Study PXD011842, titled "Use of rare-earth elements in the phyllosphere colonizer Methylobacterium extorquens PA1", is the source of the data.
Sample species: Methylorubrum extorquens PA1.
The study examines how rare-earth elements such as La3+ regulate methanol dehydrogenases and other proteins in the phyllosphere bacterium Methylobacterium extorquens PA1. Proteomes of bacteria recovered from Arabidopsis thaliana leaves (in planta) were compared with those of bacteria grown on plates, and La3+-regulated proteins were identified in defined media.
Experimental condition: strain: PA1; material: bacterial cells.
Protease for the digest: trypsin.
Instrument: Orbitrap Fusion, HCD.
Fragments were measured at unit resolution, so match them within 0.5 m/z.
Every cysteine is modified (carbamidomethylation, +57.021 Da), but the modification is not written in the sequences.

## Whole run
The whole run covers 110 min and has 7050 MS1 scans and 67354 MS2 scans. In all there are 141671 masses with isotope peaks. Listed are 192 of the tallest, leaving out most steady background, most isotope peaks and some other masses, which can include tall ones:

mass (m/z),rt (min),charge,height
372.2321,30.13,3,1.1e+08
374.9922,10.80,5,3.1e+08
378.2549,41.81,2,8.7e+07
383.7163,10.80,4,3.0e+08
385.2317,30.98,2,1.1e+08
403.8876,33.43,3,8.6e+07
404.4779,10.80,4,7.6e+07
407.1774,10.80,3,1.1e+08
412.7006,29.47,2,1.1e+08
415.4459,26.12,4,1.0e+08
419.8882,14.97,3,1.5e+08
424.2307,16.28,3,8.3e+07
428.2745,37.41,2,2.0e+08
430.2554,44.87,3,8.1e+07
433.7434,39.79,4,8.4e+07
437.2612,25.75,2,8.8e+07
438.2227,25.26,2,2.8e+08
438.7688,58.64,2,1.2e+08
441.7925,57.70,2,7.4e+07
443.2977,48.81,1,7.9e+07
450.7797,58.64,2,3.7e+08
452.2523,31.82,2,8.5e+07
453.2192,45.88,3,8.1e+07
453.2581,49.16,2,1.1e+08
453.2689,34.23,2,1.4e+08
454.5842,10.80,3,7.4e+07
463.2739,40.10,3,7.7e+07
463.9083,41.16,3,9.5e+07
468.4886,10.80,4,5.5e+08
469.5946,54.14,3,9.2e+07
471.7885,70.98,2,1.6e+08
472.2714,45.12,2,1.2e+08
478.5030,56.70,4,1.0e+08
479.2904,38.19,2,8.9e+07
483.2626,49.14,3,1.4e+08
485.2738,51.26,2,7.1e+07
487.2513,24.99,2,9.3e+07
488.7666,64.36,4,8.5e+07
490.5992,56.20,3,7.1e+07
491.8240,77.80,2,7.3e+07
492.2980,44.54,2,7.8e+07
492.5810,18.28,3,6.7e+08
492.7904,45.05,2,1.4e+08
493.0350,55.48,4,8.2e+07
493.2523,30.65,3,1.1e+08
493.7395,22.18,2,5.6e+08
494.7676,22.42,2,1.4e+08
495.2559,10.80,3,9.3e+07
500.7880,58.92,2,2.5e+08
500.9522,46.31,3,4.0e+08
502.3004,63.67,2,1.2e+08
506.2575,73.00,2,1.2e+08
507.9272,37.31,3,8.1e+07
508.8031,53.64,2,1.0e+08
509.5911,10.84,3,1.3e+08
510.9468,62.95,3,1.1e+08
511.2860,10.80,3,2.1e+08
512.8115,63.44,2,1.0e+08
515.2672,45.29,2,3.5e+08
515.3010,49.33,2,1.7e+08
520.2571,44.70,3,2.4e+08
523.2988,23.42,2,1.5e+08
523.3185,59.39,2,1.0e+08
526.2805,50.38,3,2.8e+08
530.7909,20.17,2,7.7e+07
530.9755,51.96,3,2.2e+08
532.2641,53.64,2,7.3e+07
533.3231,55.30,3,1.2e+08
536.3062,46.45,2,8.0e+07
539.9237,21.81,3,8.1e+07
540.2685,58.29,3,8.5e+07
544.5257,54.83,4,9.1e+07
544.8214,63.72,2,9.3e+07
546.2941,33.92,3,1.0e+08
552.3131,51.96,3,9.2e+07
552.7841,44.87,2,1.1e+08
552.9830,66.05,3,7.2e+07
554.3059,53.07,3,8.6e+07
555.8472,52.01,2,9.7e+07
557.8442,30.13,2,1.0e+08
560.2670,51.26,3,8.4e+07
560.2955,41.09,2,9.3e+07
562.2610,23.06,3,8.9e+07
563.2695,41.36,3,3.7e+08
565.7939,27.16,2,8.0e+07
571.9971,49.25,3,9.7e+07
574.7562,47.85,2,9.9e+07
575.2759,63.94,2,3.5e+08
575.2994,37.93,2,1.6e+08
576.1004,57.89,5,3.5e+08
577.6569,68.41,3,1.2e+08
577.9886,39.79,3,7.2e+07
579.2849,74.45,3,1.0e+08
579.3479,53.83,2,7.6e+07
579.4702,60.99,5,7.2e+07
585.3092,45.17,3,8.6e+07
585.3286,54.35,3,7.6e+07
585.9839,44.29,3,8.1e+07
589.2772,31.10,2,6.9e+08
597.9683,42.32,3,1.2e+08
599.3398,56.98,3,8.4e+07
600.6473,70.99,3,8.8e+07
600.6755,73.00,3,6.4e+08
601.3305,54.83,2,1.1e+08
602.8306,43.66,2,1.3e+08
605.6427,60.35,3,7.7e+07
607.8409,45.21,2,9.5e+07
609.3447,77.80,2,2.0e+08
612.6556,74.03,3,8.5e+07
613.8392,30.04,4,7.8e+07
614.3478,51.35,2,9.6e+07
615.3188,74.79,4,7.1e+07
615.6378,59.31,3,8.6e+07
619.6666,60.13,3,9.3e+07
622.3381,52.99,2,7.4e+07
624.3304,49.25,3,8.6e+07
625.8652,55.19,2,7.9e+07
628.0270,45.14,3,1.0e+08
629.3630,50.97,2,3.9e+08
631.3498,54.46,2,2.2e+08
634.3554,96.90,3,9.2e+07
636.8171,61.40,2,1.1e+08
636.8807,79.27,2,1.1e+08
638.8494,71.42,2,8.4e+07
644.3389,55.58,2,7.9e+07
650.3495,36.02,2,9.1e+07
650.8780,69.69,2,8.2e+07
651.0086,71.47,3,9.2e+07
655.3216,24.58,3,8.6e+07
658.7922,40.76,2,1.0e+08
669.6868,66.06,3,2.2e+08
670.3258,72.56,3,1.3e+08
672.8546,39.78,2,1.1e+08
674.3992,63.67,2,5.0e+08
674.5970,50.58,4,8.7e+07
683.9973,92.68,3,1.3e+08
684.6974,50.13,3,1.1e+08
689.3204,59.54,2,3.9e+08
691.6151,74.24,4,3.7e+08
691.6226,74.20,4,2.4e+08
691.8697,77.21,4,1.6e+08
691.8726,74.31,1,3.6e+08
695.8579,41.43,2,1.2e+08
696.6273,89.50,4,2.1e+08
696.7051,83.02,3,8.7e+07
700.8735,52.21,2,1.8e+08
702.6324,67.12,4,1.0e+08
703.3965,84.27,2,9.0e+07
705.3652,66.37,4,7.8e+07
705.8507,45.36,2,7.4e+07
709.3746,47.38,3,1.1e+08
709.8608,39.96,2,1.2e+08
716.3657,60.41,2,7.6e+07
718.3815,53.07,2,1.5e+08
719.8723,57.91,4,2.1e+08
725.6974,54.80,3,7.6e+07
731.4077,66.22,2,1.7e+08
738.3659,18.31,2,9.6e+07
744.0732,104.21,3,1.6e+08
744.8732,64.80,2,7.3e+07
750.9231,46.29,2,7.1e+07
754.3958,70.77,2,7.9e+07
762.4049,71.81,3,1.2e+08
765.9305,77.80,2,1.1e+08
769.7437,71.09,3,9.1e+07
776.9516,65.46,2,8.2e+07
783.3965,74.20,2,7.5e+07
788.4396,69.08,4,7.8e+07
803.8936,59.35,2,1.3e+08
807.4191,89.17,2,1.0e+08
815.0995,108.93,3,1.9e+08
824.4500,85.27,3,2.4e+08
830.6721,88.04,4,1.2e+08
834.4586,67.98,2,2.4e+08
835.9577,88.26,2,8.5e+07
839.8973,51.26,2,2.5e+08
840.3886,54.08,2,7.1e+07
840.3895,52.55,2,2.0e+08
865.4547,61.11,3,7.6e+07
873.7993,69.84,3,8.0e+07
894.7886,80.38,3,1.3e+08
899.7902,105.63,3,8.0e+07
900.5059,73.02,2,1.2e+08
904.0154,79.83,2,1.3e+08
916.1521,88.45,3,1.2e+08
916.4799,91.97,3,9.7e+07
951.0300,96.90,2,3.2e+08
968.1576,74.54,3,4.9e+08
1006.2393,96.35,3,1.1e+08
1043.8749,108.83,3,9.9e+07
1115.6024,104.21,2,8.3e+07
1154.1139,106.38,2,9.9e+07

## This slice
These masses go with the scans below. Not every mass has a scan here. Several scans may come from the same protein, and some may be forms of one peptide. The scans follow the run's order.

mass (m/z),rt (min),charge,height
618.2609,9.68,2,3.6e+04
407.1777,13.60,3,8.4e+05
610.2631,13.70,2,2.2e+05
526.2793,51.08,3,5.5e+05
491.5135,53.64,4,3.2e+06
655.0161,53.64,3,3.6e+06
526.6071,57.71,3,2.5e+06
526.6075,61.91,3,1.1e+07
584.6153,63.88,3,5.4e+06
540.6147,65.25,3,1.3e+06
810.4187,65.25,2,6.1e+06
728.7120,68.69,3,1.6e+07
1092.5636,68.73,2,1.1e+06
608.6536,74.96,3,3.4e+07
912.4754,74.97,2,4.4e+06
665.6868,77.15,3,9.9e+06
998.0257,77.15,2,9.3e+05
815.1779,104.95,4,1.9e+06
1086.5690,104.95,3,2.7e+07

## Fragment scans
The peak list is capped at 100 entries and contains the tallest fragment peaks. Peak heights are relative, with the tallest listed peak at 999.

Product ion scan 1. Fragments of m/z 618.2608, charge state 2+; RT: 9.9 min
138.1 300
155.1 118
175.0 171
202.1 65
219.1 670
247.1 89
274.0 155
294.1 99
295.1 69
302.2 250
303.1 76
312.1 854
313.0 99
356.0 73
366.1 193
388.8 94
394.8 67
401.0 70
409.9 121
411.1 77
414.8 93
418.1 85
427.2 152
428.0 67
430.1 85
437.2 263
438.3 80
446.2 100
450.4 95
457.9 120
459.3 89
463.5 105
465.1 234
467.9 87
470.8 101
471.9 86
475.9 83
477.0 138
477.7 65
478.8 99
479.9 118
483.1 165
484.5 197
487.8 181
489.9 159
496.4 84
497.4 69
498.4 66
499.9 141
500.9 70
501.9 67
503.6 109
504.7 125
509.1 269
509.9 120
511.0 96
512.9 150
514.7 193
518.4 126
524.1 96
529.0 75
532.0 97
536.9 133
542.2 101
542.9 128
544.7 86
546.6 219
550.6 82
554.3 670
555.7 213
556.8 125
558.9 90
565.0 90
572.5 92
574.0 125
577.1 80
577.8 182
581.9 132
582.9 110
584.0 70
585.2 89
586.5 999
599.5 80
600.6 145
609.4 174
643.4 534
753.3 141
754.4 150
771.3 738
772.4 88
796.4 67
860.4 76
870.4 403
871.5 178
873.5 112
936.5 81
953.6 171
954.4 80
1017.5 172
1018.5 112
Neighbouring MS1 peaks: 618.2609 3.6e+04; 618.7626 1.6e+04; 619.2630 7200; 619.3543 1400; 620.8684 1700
Top candidate: AM[+15.9949]M[+15.9949]VQSEDHR, 99%
Protein: Serine--glyoxylate aminotransferase (KEC54_10185, A0AAX3WMZ9, Methylorubrum extorquens)
Ion assignments: 175.0 y1, 312.1 y2, 427.2 y3, 643.4 y5, 771.3 y6, 870.4 y7, 1017.5 y8, 219.1 b2, 366.1 b3, 465.1 b4, 294.1 y2-H2O, 753.3 y6-H2O, 202.1 b2-NH3, 437.2 a4, 609.4 precursor-H2O++, 772.4 y6 iso1, 871.5 y7 iso1, 1018.5 y8 iso1

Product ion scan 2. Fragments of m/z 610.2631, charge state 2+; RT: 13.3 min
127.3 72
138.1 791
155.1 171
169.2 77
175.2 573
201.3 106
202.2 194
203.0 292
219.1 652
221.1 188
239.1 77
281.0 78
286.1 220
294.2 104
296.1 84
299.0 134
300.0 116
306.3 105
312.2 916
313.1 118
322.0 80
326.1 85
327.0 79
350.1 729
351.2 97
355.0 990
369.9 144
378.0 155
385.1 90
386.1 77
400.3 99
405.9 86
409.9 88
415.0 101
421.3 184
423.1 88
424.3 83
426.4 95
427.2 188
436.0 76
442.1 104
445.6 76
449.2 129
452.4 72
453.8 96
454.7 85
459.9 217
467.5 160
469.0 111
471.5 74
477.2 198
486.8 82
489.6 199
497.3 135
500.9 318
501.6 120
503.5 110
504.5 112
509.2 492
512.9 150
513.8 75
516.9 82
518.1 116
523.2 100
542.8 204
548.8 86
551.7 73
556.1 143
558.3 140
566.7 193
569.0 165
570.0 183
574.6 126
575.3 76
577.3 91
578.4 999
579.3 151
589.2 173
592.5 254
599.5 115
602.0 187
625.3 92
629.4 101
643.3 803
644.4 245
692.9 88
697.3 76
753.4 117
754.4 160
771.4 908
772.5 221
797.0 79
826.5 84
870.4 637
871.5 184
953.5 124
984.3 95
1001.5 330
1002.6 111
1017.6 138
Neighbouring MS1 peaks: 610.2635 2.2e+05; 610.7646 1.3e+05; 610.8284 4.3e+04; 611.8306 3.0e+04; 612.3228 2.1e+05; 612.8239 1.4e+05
Relative to scan 1, this peptide measures about 16.00 Da lighter. The peaks in common include scan 1's b2, y1, y2, y3, y5, y6 and y7. Moved by the same mass: that scan's b3 to 350.1, b4 to 449.2, y8 to 1001.5.
Top candidate: AM[+15.9949]MVQSEDHR, 90%; else AMM[+15.9949]VQSEDHR, 5%
These differ only in where the modification sits.
Protein: Serine--glyoxylate aminotransferase (KEC54_10185, A0AAX3WMZ9, Methylorubrum extorquens)
Ion assignments under the best match: 175.2 y1, 312.2 y2, 427.2 y3, 643.3 y5, 771.4 y6, 870.4 y7, 436.0 y7++, 1001.5 y8, 219.1 b2, 350.1 b3, 449.2 b4, 577.3 b5, 294.2 y2-H2O, 625.3 y5-H2O, 754.4 y6-NH3, 351.2 b3 iso1, 644.4 y5 iso1, 772.5 y6 iso1, 871.5 y7 iso1, 1002.6 y8 iso1

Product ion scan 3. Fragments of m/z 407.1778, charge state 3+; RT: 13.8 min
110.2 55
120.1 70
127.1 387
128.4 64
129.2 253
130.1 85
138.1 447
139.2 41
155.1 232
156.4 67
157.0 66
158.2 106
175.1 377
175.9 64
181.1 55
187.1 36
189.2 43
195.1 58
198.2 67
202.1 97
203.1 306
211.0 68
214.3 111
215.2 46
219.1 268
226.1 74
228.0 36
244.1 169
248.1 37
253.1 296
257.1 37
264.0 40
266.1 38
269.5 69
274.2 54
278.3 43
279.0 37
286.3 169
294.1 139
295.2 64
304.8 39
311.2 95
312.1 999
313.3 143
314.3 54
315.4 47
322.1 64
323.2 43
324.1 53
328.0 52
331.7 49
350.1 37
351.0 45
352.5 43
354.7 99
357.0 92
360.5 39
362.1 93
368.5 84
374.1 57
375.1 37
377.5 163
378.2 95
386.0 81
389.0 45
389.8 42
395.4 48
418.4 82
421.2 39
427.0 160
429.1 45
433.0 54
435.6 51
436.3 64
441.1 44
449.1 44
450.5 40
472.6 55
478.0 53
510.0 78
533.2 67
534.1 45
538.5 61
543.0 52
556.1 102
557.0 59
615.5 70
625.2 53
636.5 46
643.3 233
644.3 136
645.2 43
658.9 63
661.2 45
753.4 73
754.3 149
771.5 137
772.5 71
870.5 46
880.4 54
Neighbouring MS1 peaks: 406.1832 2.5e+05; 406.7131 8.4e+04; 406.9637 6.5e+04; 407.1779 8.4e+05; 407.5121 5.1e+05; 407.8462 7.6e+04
The same neutral mass as scan 2, at another charge. The peaks in common include that scan's b2, b3, b4, y1, y2, y5 and y7.
Top candidate: AM[+15.9949]MVQSEDHR, 85%; else AMM[+15.9949]VQSEDHR, 15%
These differ only in where the modification sits.
Protein: Serine--glyoxylate aminotransferase (KEC54_10185, A0AAX3WMZ9, Methylorubrum extorquens)
Ion assignments under the best match: 175.1 y1, 312.1 y2, 214.3 y3++, 556.1 y4, 643.3 y5, 386.0 y6++, 870.5 y7, 219.1 b2, 350.1 b3, 449.1 b4, 294.1 y2-H2O, 427.0 y3 or y7-H2O++

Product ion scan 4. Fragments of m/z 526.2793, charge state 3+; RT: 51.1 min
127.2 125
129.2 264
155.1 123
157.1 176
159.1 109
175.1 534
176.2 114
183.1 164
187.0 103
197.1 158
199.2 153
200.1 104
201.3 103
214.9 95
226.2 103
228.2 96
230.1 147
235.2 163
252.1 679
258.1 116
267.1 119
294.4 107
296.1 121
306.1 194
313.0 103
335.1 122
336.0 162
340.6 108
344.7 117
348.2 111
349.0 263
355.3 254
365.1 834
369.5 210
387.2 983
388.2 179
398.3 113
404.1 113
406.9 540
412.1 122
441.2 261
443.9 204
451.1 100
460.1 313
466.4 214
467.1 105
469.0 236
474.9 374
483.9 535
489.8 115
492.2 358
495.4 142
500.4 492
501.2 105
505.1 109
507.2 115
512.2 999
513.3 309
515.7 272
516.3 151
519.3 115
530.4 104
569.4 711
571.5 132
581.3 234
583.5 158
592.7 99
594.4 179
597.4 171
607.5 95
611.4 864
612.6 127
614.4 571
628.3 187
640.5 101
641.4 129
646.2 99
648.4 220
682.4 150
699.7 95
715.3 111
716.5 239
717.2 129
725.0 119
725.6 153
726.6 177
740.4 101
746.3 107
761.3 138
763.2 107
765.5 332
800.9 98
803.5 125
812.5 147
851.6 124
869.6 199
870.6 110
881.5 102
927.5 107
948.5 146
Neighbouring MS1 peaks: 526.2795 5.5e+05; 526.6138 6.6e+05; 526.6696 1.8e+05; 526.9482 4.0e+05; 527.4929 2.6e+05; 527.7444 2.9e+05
Top candidate: NHLFVPGPTNIPDR, 99%
Protein: Serine--glyoxylate aminotransferase (KEC54_10185, A0AAX3WMZ9, Methylorubrum extorquens)
Ion assignments: 175.1 y1, 387.2 y3, 500.4 y4, 614.4 y5, 715.3 y6, 812.5 y7, 406.9 y7++, 483.9 y9++, 252.1 b2, 365.1 b3, 512.2 b4, 611.4 b5, 765.5 b7, 157.1 y1-H2O, 597.4 y5-NH3, 348.2 b3-NH3, 388.2 y3 iso1, 513.3 b4 iso1, 612.6 b5 iso1

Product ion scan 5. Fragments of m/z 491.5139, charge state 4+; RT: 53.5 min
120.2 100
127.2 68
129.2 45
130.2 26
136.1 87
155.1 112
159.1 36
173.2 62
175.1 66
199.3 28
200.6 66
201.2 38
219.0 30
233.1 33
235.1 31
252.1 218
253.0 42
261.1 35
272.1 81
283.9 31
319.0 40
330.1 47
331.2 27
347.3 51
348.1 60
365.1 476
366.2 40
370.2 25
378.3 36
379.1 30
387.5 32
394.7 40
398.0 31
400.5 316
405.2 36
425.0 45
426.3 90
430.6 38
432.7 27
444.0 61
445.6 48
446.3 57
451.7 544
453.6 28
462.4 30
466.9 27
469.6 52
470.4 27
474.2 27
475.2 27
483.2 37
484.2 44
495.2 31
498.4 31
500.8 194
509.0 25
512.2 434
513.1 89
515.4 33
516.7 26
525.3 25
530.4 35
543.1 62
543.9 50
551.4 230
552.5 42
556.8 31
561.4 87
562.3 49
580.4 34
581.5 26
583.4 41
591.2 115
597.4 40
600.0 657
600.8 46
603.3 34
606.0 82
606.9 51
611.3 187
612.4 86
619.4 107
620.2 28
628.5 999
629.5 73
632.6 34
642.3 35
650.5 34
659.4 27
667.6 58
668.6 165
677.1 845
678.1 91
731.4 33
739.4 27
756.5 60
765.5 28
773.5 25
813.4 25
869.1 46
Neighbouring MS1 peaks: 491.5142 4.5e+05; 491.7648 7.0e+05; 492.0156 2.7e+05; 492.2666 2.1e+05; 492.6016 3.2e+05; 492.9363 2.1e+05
Relative to scan 4, this peptide measures about 386.21 Da heavier. Recurring here: scan 4's b2, b3, b4, b5 and y1. Moved by the same mass, divided by the ion's charge: scan 4's y3 to 773.5 (y6 here), y7++ to 600.0 (y10++ here), y9++ to 677.1 (y12++ here).
Top candidate: NHLFVPGPTNIPDRVMR, 99%
Protein: Serine--glyoxylate aminotransferase (KEC54_10185, A0AAX3WMZ9, Methylorubrum extorquens)
Ion assignments: 175.1 y1, 405.2 y3, 561.4 y4, 773.5 y6, 500.8 y8++, 551.4 y9++, 600.0 y10++, 400.5 y10+++, 628.5 y11++, 677.1 y12++, 451.7 y12+++, 252.1 b2, 365.1 b3, 512.2 b4, 611.3 b5, 619.4 y11-H2O++, 120.2 F immonium, 366.2 b3 iso1, 513.1 b4 iso1, 612.4 b5 iso1

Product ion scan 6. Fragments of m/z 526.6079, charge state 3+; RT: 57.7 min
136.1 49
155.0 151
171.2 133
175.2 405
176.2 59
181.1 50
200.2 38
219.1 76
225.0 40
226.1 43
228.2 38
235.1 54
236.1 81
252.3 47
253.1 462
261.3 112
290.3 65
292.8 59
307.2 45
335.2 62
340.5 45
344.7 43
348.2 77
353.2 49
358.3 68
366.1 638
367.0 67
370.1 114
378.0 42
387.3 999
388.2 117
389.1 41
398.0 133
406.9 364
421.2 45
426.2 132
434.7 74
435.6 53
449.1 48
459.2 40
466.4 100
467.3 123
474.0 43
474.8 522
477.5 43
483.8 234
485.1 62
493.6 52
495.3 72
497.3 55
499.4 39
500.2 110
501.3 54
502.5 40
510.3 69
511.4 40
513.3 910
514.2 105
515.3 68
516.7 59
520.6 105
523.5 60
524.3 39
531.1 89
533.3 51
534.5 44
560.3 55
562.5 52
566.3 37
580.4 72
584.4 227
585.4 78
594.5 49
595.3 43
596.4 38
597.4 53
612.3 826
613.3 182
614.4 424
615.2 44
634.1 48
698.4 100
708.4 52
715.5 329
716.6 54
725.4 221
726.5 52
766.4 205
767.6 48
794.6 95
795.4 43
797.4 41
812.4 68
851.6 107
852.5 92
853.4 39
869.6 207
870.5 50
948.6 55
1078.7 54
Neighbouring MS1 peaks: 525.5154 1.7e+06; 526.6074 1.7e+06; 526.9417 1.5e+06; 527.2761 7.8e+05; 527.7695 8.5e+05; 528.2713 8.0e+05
Relative to scan 4, the neutral mass is about 0.99 Da heavier. Shared peaks include scan 4's y1, y3, y4, y5, y6, y7, y7++ and y9++.
Top candidate: N[+0.9840]HLFVPGPTNIPDR, 98%
Protein: Serine--glyoxylate aminotransferase (KEC54_10185, A0AAX3WMZ9, Methylorubrum extorquens)
Ion assignments: 175.2 y1, 290.3 y2, 387.3 y3, 500.2 y4, 614.4 y5, 715.5 y6, 812.4 y7, 406.9 y7++, 483.8 y9++, 533.3 y10++, 253.1 b2, 366.1 b3, 513.3 b4, 612.3 b5, 766.4 b7, 1078.7 b10, 370.1 y3-NH3, 698.4 y6-NH3, 398.0 y7-H2O++, 426.2 y8-H2O++, 235.1 b2-H2O, 236.1 b2-NH3, 348.2 b3-H2O, 584.4 a5, 520.6 precursor-H2O+++, 367.0 b3 iso1, 388.2 y3 iso1, 514.2 b4 iso1, 613.3 b5 iso1, 615.2 y5 iso1, 716.6 y6 iso1, 767.6 b7 iso1

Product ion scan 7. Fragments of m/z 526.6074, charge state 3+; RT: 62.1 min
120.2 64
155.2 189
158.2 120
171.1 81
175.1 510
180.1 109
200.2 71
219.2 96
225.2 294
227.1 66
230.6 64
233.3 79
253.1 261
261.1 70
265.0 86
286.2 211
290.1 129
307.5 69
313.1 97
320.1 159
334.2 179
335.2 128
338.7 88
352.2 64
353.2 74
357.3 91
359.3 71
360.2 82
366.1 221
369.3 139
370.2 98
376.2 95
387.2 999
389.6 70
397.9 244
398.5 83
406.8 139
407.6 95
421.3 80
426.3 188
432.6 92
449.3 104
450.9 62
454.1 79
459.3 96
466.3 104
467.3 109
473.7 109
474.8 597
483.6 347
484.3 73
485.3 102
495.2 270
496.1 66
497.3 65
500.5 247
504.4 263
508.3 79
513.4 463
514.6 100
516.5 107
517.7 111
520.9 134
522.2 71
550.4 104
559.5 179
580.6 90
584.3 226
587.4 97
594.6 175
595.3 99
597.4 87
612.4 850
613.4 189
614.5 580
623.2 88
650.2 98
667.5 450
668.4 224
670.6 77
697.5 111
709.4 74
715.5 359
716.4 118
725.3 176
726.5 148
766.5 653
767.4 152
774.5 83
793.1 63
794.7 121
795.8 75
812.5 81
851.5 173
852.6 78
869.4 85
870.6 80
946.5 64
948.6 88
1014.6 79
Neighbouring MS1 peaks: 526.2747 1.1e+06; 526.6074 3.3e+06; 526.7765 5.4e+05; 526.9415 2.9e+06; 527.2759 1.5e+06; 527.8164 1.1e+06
Same precursor as scan 6, but 4 min later. Shared peaks include that scan's y2, y3, y4, y5, y6, y7, y7++ and y9++.
Top candidate: N[+0.9840]HLFVPGPTNIPDR, 98%
Protein: Serine--glyoxylate aminotransferase (KEC54_10185, A0AAX3WMZ9, Methylorubrum extorquens)
Ion assignments: 175.1 y1, 290.1 y2, 387.2 y3, 500.5 y4, 614.5 y5, 715.5 y6, 812.5 y7, 406.8 y7++, 869.4 y8, 483.6 y9++, 253.1 b2, 513.4 b4, 612.4 b5, 709.4 b6, 766.5 b7, 432.6 b8++, 369.3 y3-H2O, 495.2 b4-H2O, 946.5 b9-H2O, 225.2 a2, 520.9 precursor-H2O+++, 120.2 F immonium, 496.1 b4-H2O iso1, 613.4 b5 iso1, 716.4 y6 iso1, 767.4 b7 iso1

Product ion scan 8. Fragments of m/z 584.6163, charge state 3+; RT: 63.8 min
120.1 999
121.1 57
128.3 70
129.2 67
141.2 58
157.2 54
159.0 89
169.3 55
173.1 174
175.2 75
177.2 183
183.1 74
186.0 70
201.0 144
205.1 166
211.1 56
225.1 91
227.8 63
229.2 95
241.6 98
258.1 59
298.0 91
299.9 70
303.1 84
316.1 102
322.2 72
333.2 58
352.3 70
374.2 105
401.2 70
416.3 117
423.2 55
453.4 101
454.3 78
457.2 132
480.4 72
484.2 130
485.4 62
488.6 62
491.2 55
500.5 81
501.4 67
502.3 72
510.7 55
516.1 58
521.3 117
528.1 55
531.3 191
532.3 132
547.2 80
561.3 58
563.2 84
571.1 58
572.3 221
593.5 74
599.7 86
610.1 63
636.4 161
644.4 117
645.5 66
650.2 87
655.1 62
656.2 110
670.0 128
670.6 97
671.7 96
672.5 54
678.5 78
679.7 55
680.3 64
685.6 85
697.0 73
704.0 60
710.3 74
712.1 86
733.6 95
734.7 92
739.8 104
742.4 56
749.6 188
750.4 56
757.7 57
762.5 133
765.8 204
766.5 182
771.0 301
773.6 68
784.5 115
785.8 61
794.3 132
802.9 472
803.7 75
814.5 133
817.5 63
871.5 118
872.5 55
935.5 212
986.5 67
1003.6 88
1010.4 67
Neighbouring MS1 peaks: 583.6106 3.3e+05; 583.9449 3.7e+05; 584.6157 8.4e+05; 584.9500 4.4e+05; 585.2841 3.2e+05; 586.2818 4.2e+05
Top candidate: FGQFSHLWIDM[+15.9949]AQR, 99%
Protein: Serine--glyoxylate aminotransferase (KEC54_10185, A0AAX3WMZ9, Methylorubrum extorquens)
Ion assignments: 175.2 y1, 303.1 y2, 374.2 y3, 521.3 y4, 636.4 y5, 935.5 y7, 593.5 y9++, 802.9 y13++, 205.1 b2, 333.2 b3, 480.4 b4, 817.5 b7, 1003.6 b8, 502.3 b8++, 157.2 y1-H2O, 177.2 a2, 120.1 F immonium, 159.0 W immonium

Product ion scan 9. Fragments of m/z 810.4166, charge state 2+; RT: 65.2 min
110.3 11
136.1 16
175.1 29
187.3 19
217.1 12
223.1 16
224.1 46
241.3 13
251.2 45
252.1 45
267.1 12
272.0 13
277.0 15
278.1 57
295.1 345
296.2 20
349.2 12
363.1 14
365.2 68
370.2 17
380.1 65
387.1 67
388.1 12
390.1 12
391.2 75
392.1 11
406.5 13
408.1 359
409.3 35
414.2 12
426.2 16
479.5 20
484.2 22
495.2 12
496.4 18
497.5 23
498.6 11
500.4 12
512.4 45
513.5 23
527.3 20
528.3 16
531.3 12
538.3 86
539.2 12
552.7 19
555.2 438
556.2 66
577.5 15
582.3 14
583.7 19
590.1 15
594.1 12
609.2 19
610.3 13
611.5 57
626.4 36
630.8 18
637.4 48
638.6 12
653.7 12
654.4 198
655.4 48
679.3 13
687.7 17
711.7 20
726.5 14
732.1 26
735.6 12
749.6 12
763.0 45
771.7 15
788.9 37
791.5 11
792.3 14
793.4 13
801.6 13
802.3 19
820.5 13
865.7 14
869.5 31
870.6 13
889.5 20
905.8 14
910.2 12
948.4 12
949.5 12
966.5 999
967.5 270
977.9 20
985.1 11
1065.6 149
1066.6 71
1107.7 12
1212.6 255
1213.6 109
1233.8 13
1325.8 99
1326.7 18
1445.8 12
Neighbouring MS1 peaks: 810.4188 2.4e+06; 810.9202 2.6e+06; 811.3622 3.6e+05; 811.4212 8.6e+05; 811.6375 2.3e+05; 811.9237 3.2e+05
Compared with scan 4, the neutral mass is about 43.00 Da heavier. The peaks in common include that scan's y1 and y3. Shifted by that mass: scan 4's b2 to 295.1, b3 to 408.1, b4 to 555.2, b5 to 654.4.
Top candidate: [+43.0058]-NHLFVPGPTNIPDR, 85%
Protein: Serine--glyoxylate aminotransferase (KEC54_10185, A0AAX3WMZ9, Methylorubrum extorquens)
Ion assignments: 175.1 y1, 387.1 y3, 869.5 y8, 966.5 y9, 1065.6 y10, 1212.6 y11, 1325.8 y12, 732.1 y13++, 295.1 b2, 408.1 b3, 555.2 b4, 654.4 b5, 278.1 b2-NH3, 391.2 b3-NH3, 538.3 b4-NH3, 637.4 b5-NH3, 380.1 a3, 527.3 a4, 626.4 a5, 388.1 y3 iso1, 392.1 b3-NH3 iso1, 409.3 b3 iso1, 539.2 b4-NH3 iso1, 556.2 b4 iso1, 655.4 b5 iso1, 870.6 y8 iso1, 967.5 y9 iso1, 1066.6 y10 iso1, 1213.6 y11 iso1, 1326.7 y12 iso1

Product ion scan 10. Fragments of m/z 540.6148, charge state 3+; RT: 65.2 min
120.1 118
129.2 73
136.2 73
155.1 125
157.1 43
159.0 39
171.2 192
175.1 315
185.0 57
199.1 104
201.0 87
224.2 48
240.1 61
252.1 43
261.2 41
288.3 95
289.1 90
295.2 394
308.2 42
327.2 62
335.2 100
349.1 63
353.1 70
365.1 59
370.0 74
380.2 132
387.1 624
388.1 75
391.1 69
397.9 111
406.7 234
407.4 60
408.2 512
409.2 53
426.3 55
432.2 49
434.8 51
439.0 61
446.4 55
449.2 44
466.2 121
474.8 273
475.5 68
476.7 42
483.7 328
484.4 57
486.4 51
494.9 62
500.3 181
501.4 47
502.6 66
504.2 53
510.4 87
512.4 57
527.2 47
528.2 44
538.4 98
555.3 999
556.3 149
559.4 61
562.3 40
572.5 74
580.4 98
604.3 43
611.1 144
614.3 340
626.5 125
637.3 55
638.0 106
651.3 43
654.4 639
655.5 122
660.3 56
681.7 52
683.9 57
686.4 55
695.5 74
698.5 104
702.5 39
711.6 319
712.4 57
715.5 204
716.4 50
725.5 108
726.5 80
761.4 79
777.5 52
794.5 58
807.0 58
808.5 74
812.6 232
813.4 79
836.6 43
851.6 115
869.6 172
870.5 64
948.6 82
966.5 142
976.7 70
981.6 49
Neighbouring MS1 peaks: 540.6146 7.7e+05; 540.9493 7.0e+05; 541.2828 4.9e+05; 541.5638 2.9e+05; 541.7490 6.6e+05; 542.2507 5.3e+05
The same neutral mass as scan 9, at another charge and at about the same time. Shared peaks include scan 9's b2, b3, b4, b5, y1, y3, y8 and y9.
Top candidate: [+43.0058]-NHLFVPGPTNIPDR, 85%
Protein: Serine--glyoxylate aminotransferase (KEC54_10185, A0AAX3WMZ9, Methylorubrum extorquens)
Ion assignments: 175.1 y1, 387.1 y3, 500.3 y4, 614.3 y5, 715.5 y6, 812.6 y7, 406.7 y7++, 869.6 y8, 966.5 y9, 483.7 y9++, 295.2 b2, 408.2 b3, 555.3 b4, 654.4 b5, 808.5 b7, 157.1 y1-H2O, 397.9 y7-H2O++, 474.8 y9-H2O++, 538.4 b4-NH3, 380.2 a3, 120.1 F immonium, 388.1 y3 iso1, 409.2 b3 iso1, 501.4 y4 iso1, 556.3 b4 iso1, 655.5 b5 iso1, 716.4 y6 iso1, 813.4 y7 iso1, 870.5 y8 iso1

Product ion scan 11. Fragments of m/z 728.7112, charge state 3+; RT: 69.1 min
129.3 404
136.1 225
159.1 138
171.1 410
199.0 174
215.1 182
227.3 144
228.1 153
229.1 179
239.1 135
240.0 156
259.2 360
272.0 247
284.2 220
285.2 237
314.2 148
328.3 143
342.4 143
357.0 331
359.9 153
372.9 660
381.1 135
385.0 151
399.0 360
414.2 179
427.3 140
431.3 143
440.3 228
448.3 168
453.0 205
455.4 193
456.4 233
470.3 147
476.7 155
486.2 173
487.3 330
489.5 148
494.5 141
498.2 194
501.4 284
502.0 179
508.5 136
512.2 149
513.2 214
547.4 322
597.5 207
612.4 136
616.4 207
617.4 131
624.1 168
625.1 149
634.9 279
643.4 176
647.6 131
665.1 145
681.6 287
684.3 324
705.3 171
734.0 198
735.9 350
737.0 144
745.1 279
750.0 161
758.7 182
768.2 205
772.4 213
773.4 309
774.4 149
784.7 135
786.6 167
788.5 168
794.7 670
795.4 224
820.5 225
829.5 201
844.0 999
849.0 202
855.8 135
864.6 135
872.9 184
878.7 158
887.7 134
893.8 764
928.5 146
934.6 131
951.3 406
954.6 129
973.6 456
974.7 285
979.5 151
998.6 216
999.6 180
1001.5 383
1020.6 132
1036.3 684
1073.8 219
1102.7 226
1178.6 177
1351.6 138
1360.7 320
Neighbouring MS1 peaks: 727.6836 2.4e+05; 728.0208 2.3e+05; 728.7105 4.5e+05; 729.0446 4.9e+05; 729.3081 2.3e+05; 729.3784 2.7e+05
Top candidate: LGLDVVVQEEEWGTGAKPEK, 99%
Protein: Serine--glyoxylate aminotransferase (KEC54_10185, A0AAX3WMZ9, Methylorubrum extorquens)
Ion assignments: 372.9 y3, 501.4 y4, 973.6 y9, 487.3 y9++, 1102.7 y10, 616.4 y11++, 1360.7 y12, 745.1 y13++, 794.7 y14++, 844.0 y15++, 893.8 y16++, 951.3 y17++, 1036.3 y19++, 171.1 b2, 284.2 b3, 399.0 b4, 498.2 b5, 129.3 y1-H2O, 612.4 y6-NH3, 381.1 b4-H2O, 597.5 b6 or b11-H2O++, 159.1 W immonium, 974.7 y9 iso1

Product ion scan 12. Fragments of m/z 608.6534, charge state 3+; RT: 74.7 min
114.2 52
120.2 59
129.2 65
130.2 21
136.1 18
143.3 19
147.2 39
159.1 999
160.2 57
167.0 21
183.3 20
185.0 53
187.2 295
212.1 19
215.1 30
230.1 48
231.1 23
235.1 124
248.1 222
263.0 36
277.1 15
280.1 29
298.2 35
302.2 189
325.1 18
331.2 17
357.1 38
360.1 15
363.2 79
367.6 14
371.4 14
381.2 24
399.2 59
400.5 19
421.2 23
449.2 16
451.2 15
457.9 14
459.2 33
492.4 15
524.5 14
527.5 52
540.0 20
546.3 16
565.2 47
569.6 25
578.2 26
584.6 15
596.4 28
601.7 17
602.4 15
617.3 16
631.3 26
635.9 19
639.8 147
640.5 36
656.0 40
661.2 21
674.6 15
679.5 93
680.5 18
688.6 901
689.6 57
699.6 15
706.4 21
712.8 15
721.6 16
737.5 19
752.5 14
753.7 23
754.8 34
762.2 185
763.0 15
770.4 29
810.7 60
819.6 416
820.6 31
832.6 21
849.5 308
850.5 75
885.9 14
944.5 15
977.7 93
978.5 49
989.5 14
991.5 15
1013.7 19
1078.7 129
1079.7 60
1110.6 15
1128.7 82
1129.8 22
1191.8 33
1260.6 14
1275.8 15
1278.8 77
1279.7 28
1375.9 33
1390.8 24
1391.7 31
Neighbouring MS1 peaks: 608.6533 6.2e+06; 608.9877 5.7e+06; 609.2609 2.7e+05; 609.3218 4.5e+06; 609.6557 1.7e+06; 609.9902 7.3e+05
Top candidate: SVDFPSLTKPLFEDTK, 99%
Protein: Serine--glyoxylate aminotransferase (KEC54_10185, A0AAX3WMZ9, Methylorubrum extorquens)
Ion assignments: 147.2 y1, 248.1 y2, 363.2 y3, 849.5 y7, 977.7 y8, 1078.7 y9, 1191.8 y10, 596.4 y10++, 1278.8 y11, 639.8 y11++, 1375.9 y12, 688.6 y12++, 762.2 y13++, 819.6 y14++, 187.2 b2, 302.2 b3, 129.2 y1-H2O, 679.5 y12-H2O++, 159.1 a2, 120.2 F immonium, 850.5 y7 iso1, 1079.7 y9 iso1, 1279.7 y11 iso1

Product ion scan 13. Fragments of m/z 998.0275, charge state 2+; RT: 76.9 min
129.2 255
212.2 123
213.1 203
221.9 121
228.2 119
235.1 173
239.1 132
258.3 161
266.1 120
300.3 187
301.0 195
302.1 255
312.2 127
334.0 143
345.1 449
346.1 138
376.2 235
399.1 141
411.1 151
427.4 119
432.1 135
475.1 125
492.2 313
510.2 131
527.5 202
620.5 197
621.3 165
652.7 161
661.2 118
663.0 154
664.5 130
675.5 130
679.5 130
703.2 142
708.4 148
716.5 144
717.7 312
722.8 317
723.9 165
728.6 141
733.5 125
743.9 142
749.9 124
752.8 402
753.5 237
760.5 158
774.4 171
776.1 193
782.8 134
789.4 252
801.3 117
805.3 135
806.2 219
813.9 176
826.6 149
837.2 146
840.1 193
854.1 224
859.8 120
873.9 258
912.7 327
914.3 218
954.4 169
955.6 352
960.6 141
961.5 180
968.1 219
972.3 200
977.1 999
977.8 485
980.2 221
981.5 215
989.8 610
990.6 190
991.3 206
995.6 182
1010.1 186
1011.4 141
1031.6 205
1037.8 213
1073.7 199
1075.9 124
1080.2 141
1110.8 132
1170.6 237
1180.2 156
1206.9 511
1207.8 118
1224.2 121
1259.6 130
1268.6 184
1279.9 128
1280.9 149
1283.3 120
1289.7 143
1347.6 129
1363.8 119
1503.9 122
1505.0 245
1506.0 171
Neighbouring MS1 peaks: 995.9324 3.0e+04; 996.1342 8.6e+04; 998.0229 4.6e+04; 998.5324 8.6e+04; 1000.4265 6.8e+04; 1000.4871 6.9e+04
Top candidate: [+43.0058]-SVDFPSLTKPLFEDTKK, 30%
Protein: Serine--glyoxylate aminotransferase (KEC54_10185, A0AAX3WMZ9, Methylorubrum extorquens), if the peptide is right
Ion assignments: 376.2 y3, 620.5 y5, 977.8 y8, 1206.9 y10, 1503.9 y13, 345.1 b3, 492.2 b4, 789.4 b7, 129.2 y1-H2O, 212.2 b2-H2O, 752.8 y13++ or b13++, 1207.8 y10 iso1

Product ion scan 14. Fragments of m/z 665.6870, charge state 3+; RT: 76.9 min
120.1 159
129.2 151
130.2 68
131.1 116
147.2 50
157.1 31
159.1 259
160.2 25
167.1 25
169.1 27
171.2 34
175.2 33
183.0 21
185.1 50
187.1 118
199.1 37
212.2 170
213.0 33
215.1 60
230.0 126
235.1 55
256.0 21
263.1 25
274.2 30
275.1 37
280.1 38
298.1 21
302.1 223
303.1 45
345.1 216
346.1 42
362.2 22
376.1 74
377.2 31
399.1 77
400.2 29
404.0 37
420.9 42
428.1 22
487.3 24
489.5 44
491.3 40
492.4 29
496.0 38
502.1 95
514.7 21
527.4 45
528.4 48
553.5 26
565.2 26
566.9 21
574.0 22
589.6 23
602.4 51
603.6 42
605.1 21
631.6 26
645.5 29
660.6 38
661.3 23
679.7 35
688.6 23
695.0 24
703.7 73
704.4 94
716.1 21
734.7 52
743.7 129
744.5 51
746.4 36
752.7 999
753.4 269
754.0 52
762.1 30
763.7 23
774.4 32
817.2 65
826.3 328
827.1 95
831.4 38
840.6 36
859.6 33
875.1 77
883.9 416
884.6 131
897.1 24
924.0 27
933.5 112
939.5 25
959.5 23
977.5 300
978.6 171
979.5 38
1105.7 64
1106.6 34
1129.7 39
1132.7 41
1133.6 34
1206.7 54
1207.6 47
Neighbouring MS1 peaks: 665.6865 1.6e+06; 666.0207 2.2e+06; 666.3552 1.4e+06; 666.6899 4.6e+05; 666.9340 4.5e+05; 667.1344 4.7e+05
Top candidate: [+43.0058]-SVDFPSLTKPLFEDTKK, 85%
Protein: Serine--glyoxylate aminotransferase (KEC54_10185, A0AAX3WMZ9, Methylorubrum extorquens)
Ion assignments: 147.2 y1, 275.1 y2, 376.1 y3, 491.3 y4, 977.5 y8, 1105.7 y9, 1206.7 y10, 502.1 y13+++, 826.3 y14++, 883.9 y15++, 933.5 y16++, 131.1 b1, 230.0 b2, 345.1 b3, 753.4 b13++, 212.2 b2-H2O, 129.2 y1-H2O or y2-H2O++, 743.7 y13-H2O++ or b13-H2O++, 120.1 F immonium, 978.6 y8 iso1, 1106.6 y9 iso1, 1207.6 y10 iso1

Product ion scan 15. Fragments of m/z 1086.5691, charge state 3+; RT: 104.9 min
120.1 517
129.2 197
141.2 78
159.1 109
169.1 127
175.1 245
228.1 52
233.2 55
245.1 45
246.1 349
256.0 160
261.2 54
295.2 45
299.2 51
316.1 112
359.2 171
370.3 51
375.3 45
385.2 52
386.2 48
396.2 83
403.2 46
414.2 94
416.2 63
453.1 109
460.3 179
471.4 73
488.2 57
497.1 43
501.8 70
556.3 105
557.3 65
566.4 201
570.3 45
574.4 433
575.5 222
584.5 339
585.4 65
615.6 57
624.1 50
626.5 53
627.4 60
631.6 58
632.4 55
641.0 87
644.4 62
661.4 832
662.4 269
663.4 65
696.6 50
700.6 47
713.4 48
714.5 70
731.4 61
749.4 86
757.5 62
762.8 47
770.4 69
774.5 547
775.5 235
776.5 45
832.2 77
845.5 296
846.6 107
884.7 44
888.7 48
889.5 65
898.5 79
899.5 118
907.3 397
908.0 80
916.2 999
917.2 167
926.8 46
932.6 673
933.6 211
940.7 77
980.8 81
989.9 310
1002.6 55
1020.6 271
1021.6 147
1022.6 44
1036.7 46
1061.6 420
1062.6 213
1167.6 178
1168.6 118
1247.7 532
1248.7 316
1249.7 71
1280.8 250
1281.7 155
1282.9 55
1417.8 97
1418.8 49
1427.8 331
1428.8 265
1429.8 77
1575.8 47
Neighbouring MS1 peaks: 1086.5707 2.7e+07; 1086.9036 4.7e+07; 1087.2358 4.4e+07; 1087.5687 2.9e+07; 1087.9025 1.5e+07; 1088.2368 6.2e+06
Top candidate: KVFGSTEGTIFLFPASGTGIWESALSNTLAR, 99%
Protein: Serine--glyoxylate aminotransferase (KEC54_10185, A0AAX3WMZ9, Methylorubrum extorquens)
Ion assignments: 175.1 y1, 246.1 y2, 359.2 y3, 460.3 y4, 574.4 y5, 661.4 y6, 774.5 y7, 845.5 y8, 932.6 y9, 1061.6 y10, 1247.7 y11, 1417.8 y13, 1575.8 y15, 832.2 y16++, 916.2 y18++, 989.9 y19++, 375.3 b3, 749.4 b7, 1020.6 b10, 1167.6 b11, 584.5 b11++, 1280.8 b12, 641.0 b12++, 1427.8 b13, 714.5 b13++, 556.3 y5-H2O, 644.4 y6-NH3, 757.5 y7-NH3, 414.2 b4-H2O, 731.4 b7-H2O, 889.5 b9-H2O, 1002.6 b10-H2O, 940.7 b19-H2O++, 120.1 F immonium, 159.1 W immonium, 662.4 y6 iso1, 775.5 y7 iso1, 846.6 y8 iso1, 933.6 y9 iso1, 1021.6 b10 iso1, 1062.6 y10 iso1, 1168.6 b11 iso1, 1248.7 y11 iso1, 1281.7 b12 iso1, 1418.8 y13 iso1, 1428.8 b13 iso1

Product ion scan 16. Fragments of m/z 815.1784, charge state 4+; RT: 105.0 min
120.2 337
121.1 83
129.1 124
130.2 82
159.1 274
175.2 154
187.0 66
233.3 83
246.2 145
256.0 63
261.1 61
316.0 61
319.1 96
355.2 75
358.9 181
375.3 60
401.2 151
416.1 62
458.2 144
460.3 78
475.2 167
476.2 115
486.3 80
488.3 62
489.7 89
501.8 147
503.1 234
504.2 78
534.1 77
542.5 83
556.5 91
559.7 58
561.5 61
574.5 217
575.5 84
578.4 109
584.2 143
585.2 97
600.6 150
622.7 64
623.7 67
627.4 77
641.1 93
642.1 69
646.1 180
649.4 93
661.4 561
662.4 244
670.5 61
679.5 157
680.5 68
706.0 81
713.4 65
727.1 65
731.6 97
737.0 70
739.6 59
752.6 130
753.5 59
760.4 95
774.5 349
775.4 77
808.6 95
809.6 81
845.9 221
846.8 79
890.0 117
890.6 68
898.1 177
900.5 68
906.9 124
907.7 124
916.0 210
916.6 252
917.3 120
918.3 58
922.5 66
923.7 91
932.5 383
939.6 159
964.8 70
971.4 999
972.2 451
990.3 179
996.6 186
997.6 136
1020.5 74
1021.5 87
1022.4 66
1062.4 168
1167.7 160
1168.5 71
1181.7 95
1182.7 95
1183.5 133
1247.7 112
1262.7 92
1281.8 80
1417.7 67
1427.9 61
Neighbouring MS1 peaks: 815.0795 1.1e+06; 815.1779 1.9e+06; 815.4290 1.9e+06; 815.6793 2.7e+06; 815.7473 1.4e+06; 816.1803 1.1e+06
The same neutral mass as scan 15, at another charge and at about the same time. The peaks in common include that scan's y4, y5, y6, y7, y9, y11, y13 and y18++.
Top candidate: KVFGSTEGTIFLFPASGTGIWESALSNTLAR, 99%
Protein: Serine--glyoxylate aminotransferase (KEC54_10185, A0AAX3WMZ9, Methylorubrum extorquens)
Ion assignments: 175.2 y1, 246.2 y2, 460.3 y4, 574.5 y5, 661.4 y6, 774.5 y7, 932.5 y9, 1247.7 y11, 1417.7 y13, 916.0 y18++, 375.3 b3, 1020.5 b10, 1167.7 b11, 641.1 b12++, 1427.9 b13, 890.6 b9-NH3, 1262.7 b12-H2O, 120.2 F immonium, 159.1 W immonium, 575.5 y5 iso1, 662.4 y6 iso1, 775.4 y7 iso1, 1168.5 b11 iso1

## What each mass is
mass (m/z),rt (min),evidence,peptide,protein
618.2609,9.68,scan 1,AM[+15.9949]M[+15.9949]VQSEDHR,Serine--glyoxylate aminotransferase (A0AAX3WMZ9)
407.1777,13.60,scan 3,AM[+15.9949]MVQSEDHR (site uncertain),Serine--glyoxylate aminotransferase (A0AAX3WMZ9)
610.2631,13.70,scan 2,AM[+15.9949]MVQSEDHR (site uncertain),Serine--glyoxylate aminotransferase (A0AAX3WMZ9)
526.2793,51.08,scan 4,NHLFVPGPTNIPDR,Serine--glyoxylate aminotransferase (A0AAX3WMZ9)
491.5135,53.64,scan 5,NHLFVPGPTNIPDRVMR,Serine--glyoxylate aminotransferase (A0AAX3WMZ9)
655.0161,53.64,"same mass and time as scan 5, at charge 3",NHLFVPGPTNIPDRVMR,Serine--glyoxylate aminotransferase (A0AAX3WMZ9)
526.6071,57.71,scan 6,N[+0.9840]HLFVPGPTNIPDR,Serine--glyoxylate aminotransferase (A0AAX3WMZ9)
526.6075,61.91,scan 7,N[+0.9840]HLFVPGPTNIPDR,Serine--glyoxylate aminotransferase (A0AAX3WMZ9)
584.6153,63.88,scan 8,FGQFSHLWIDM[+15.9949]AQR,Serine--glyoxylate aminotransferase (A0AAX3WMZ9)
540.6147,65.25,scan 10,[+43.0058]-NHLFVPGPTNIPDR,Serine--glyoxylate aminotransferase (A0AAX3WMZ9)
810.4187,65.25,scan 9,[+43.0058]-NHLFVPGPTNIPDR,Serine--glyoxylate aminotransferase (A0AAX3WMZ9)
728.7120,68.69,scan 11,LGLDVVVQEEEWGTGAKPEK,Serine--glyoxylate aminotransferase (A0AAX3WMZ9)
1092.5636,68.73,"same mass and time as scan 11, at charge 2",LGLDVVVQEEEWGTGAKPEK,Serine--glyoxylate aminotransferase (A0AAX3WMZ9)
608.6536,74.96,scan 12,SVDFPSLTKPLFEDTK,Serine--glyoxylate aminotransferase (A0AAX3WMZ9)
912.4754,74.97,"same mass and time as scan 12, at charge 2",SVDFPSLTKPLFEDTK,Serine--glyoxylate aminotransferase (A0AAX3WMZ9)
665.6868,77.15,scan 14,[+43.0058]-SVDFPSLTKPLFEDTKK,Serine--glyoxylate aminotransferase (A0AAX3WMZ9)
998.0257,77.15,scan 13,[+43.0058]-SVDFPSLTKPLFEDTKK (only a guess),"Serine--glyoxylate aminotransferase (A0AAX3WMZ9), if the peptide is right"
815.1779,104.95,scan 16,KVFGSTEGTIFLFPASGTGIWESALSNTLAR,Serine--glyoxylate aminotransferase (A0AAX3WMZ9)
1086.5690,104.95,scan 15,KVFGSTEGTIFLFPASGTGIWESALSNTLAR,Serine--glyoxylate aminotransferase (A0AAX3WMZ9)

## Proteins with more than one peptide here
- Scans 1, 2, 3, 4, 5, 6, 7, 8, 9, 10, 11, 12, 14, 15 and 16: 8 peptides of Serine--glyoxylate aminotransferase (KEC54_10185, A0AAX3WMZ9, Methylorubrum extorquens). These scans cover residues 10-83 and 92-125 of its 402 residues. Scan 13 may belong here too.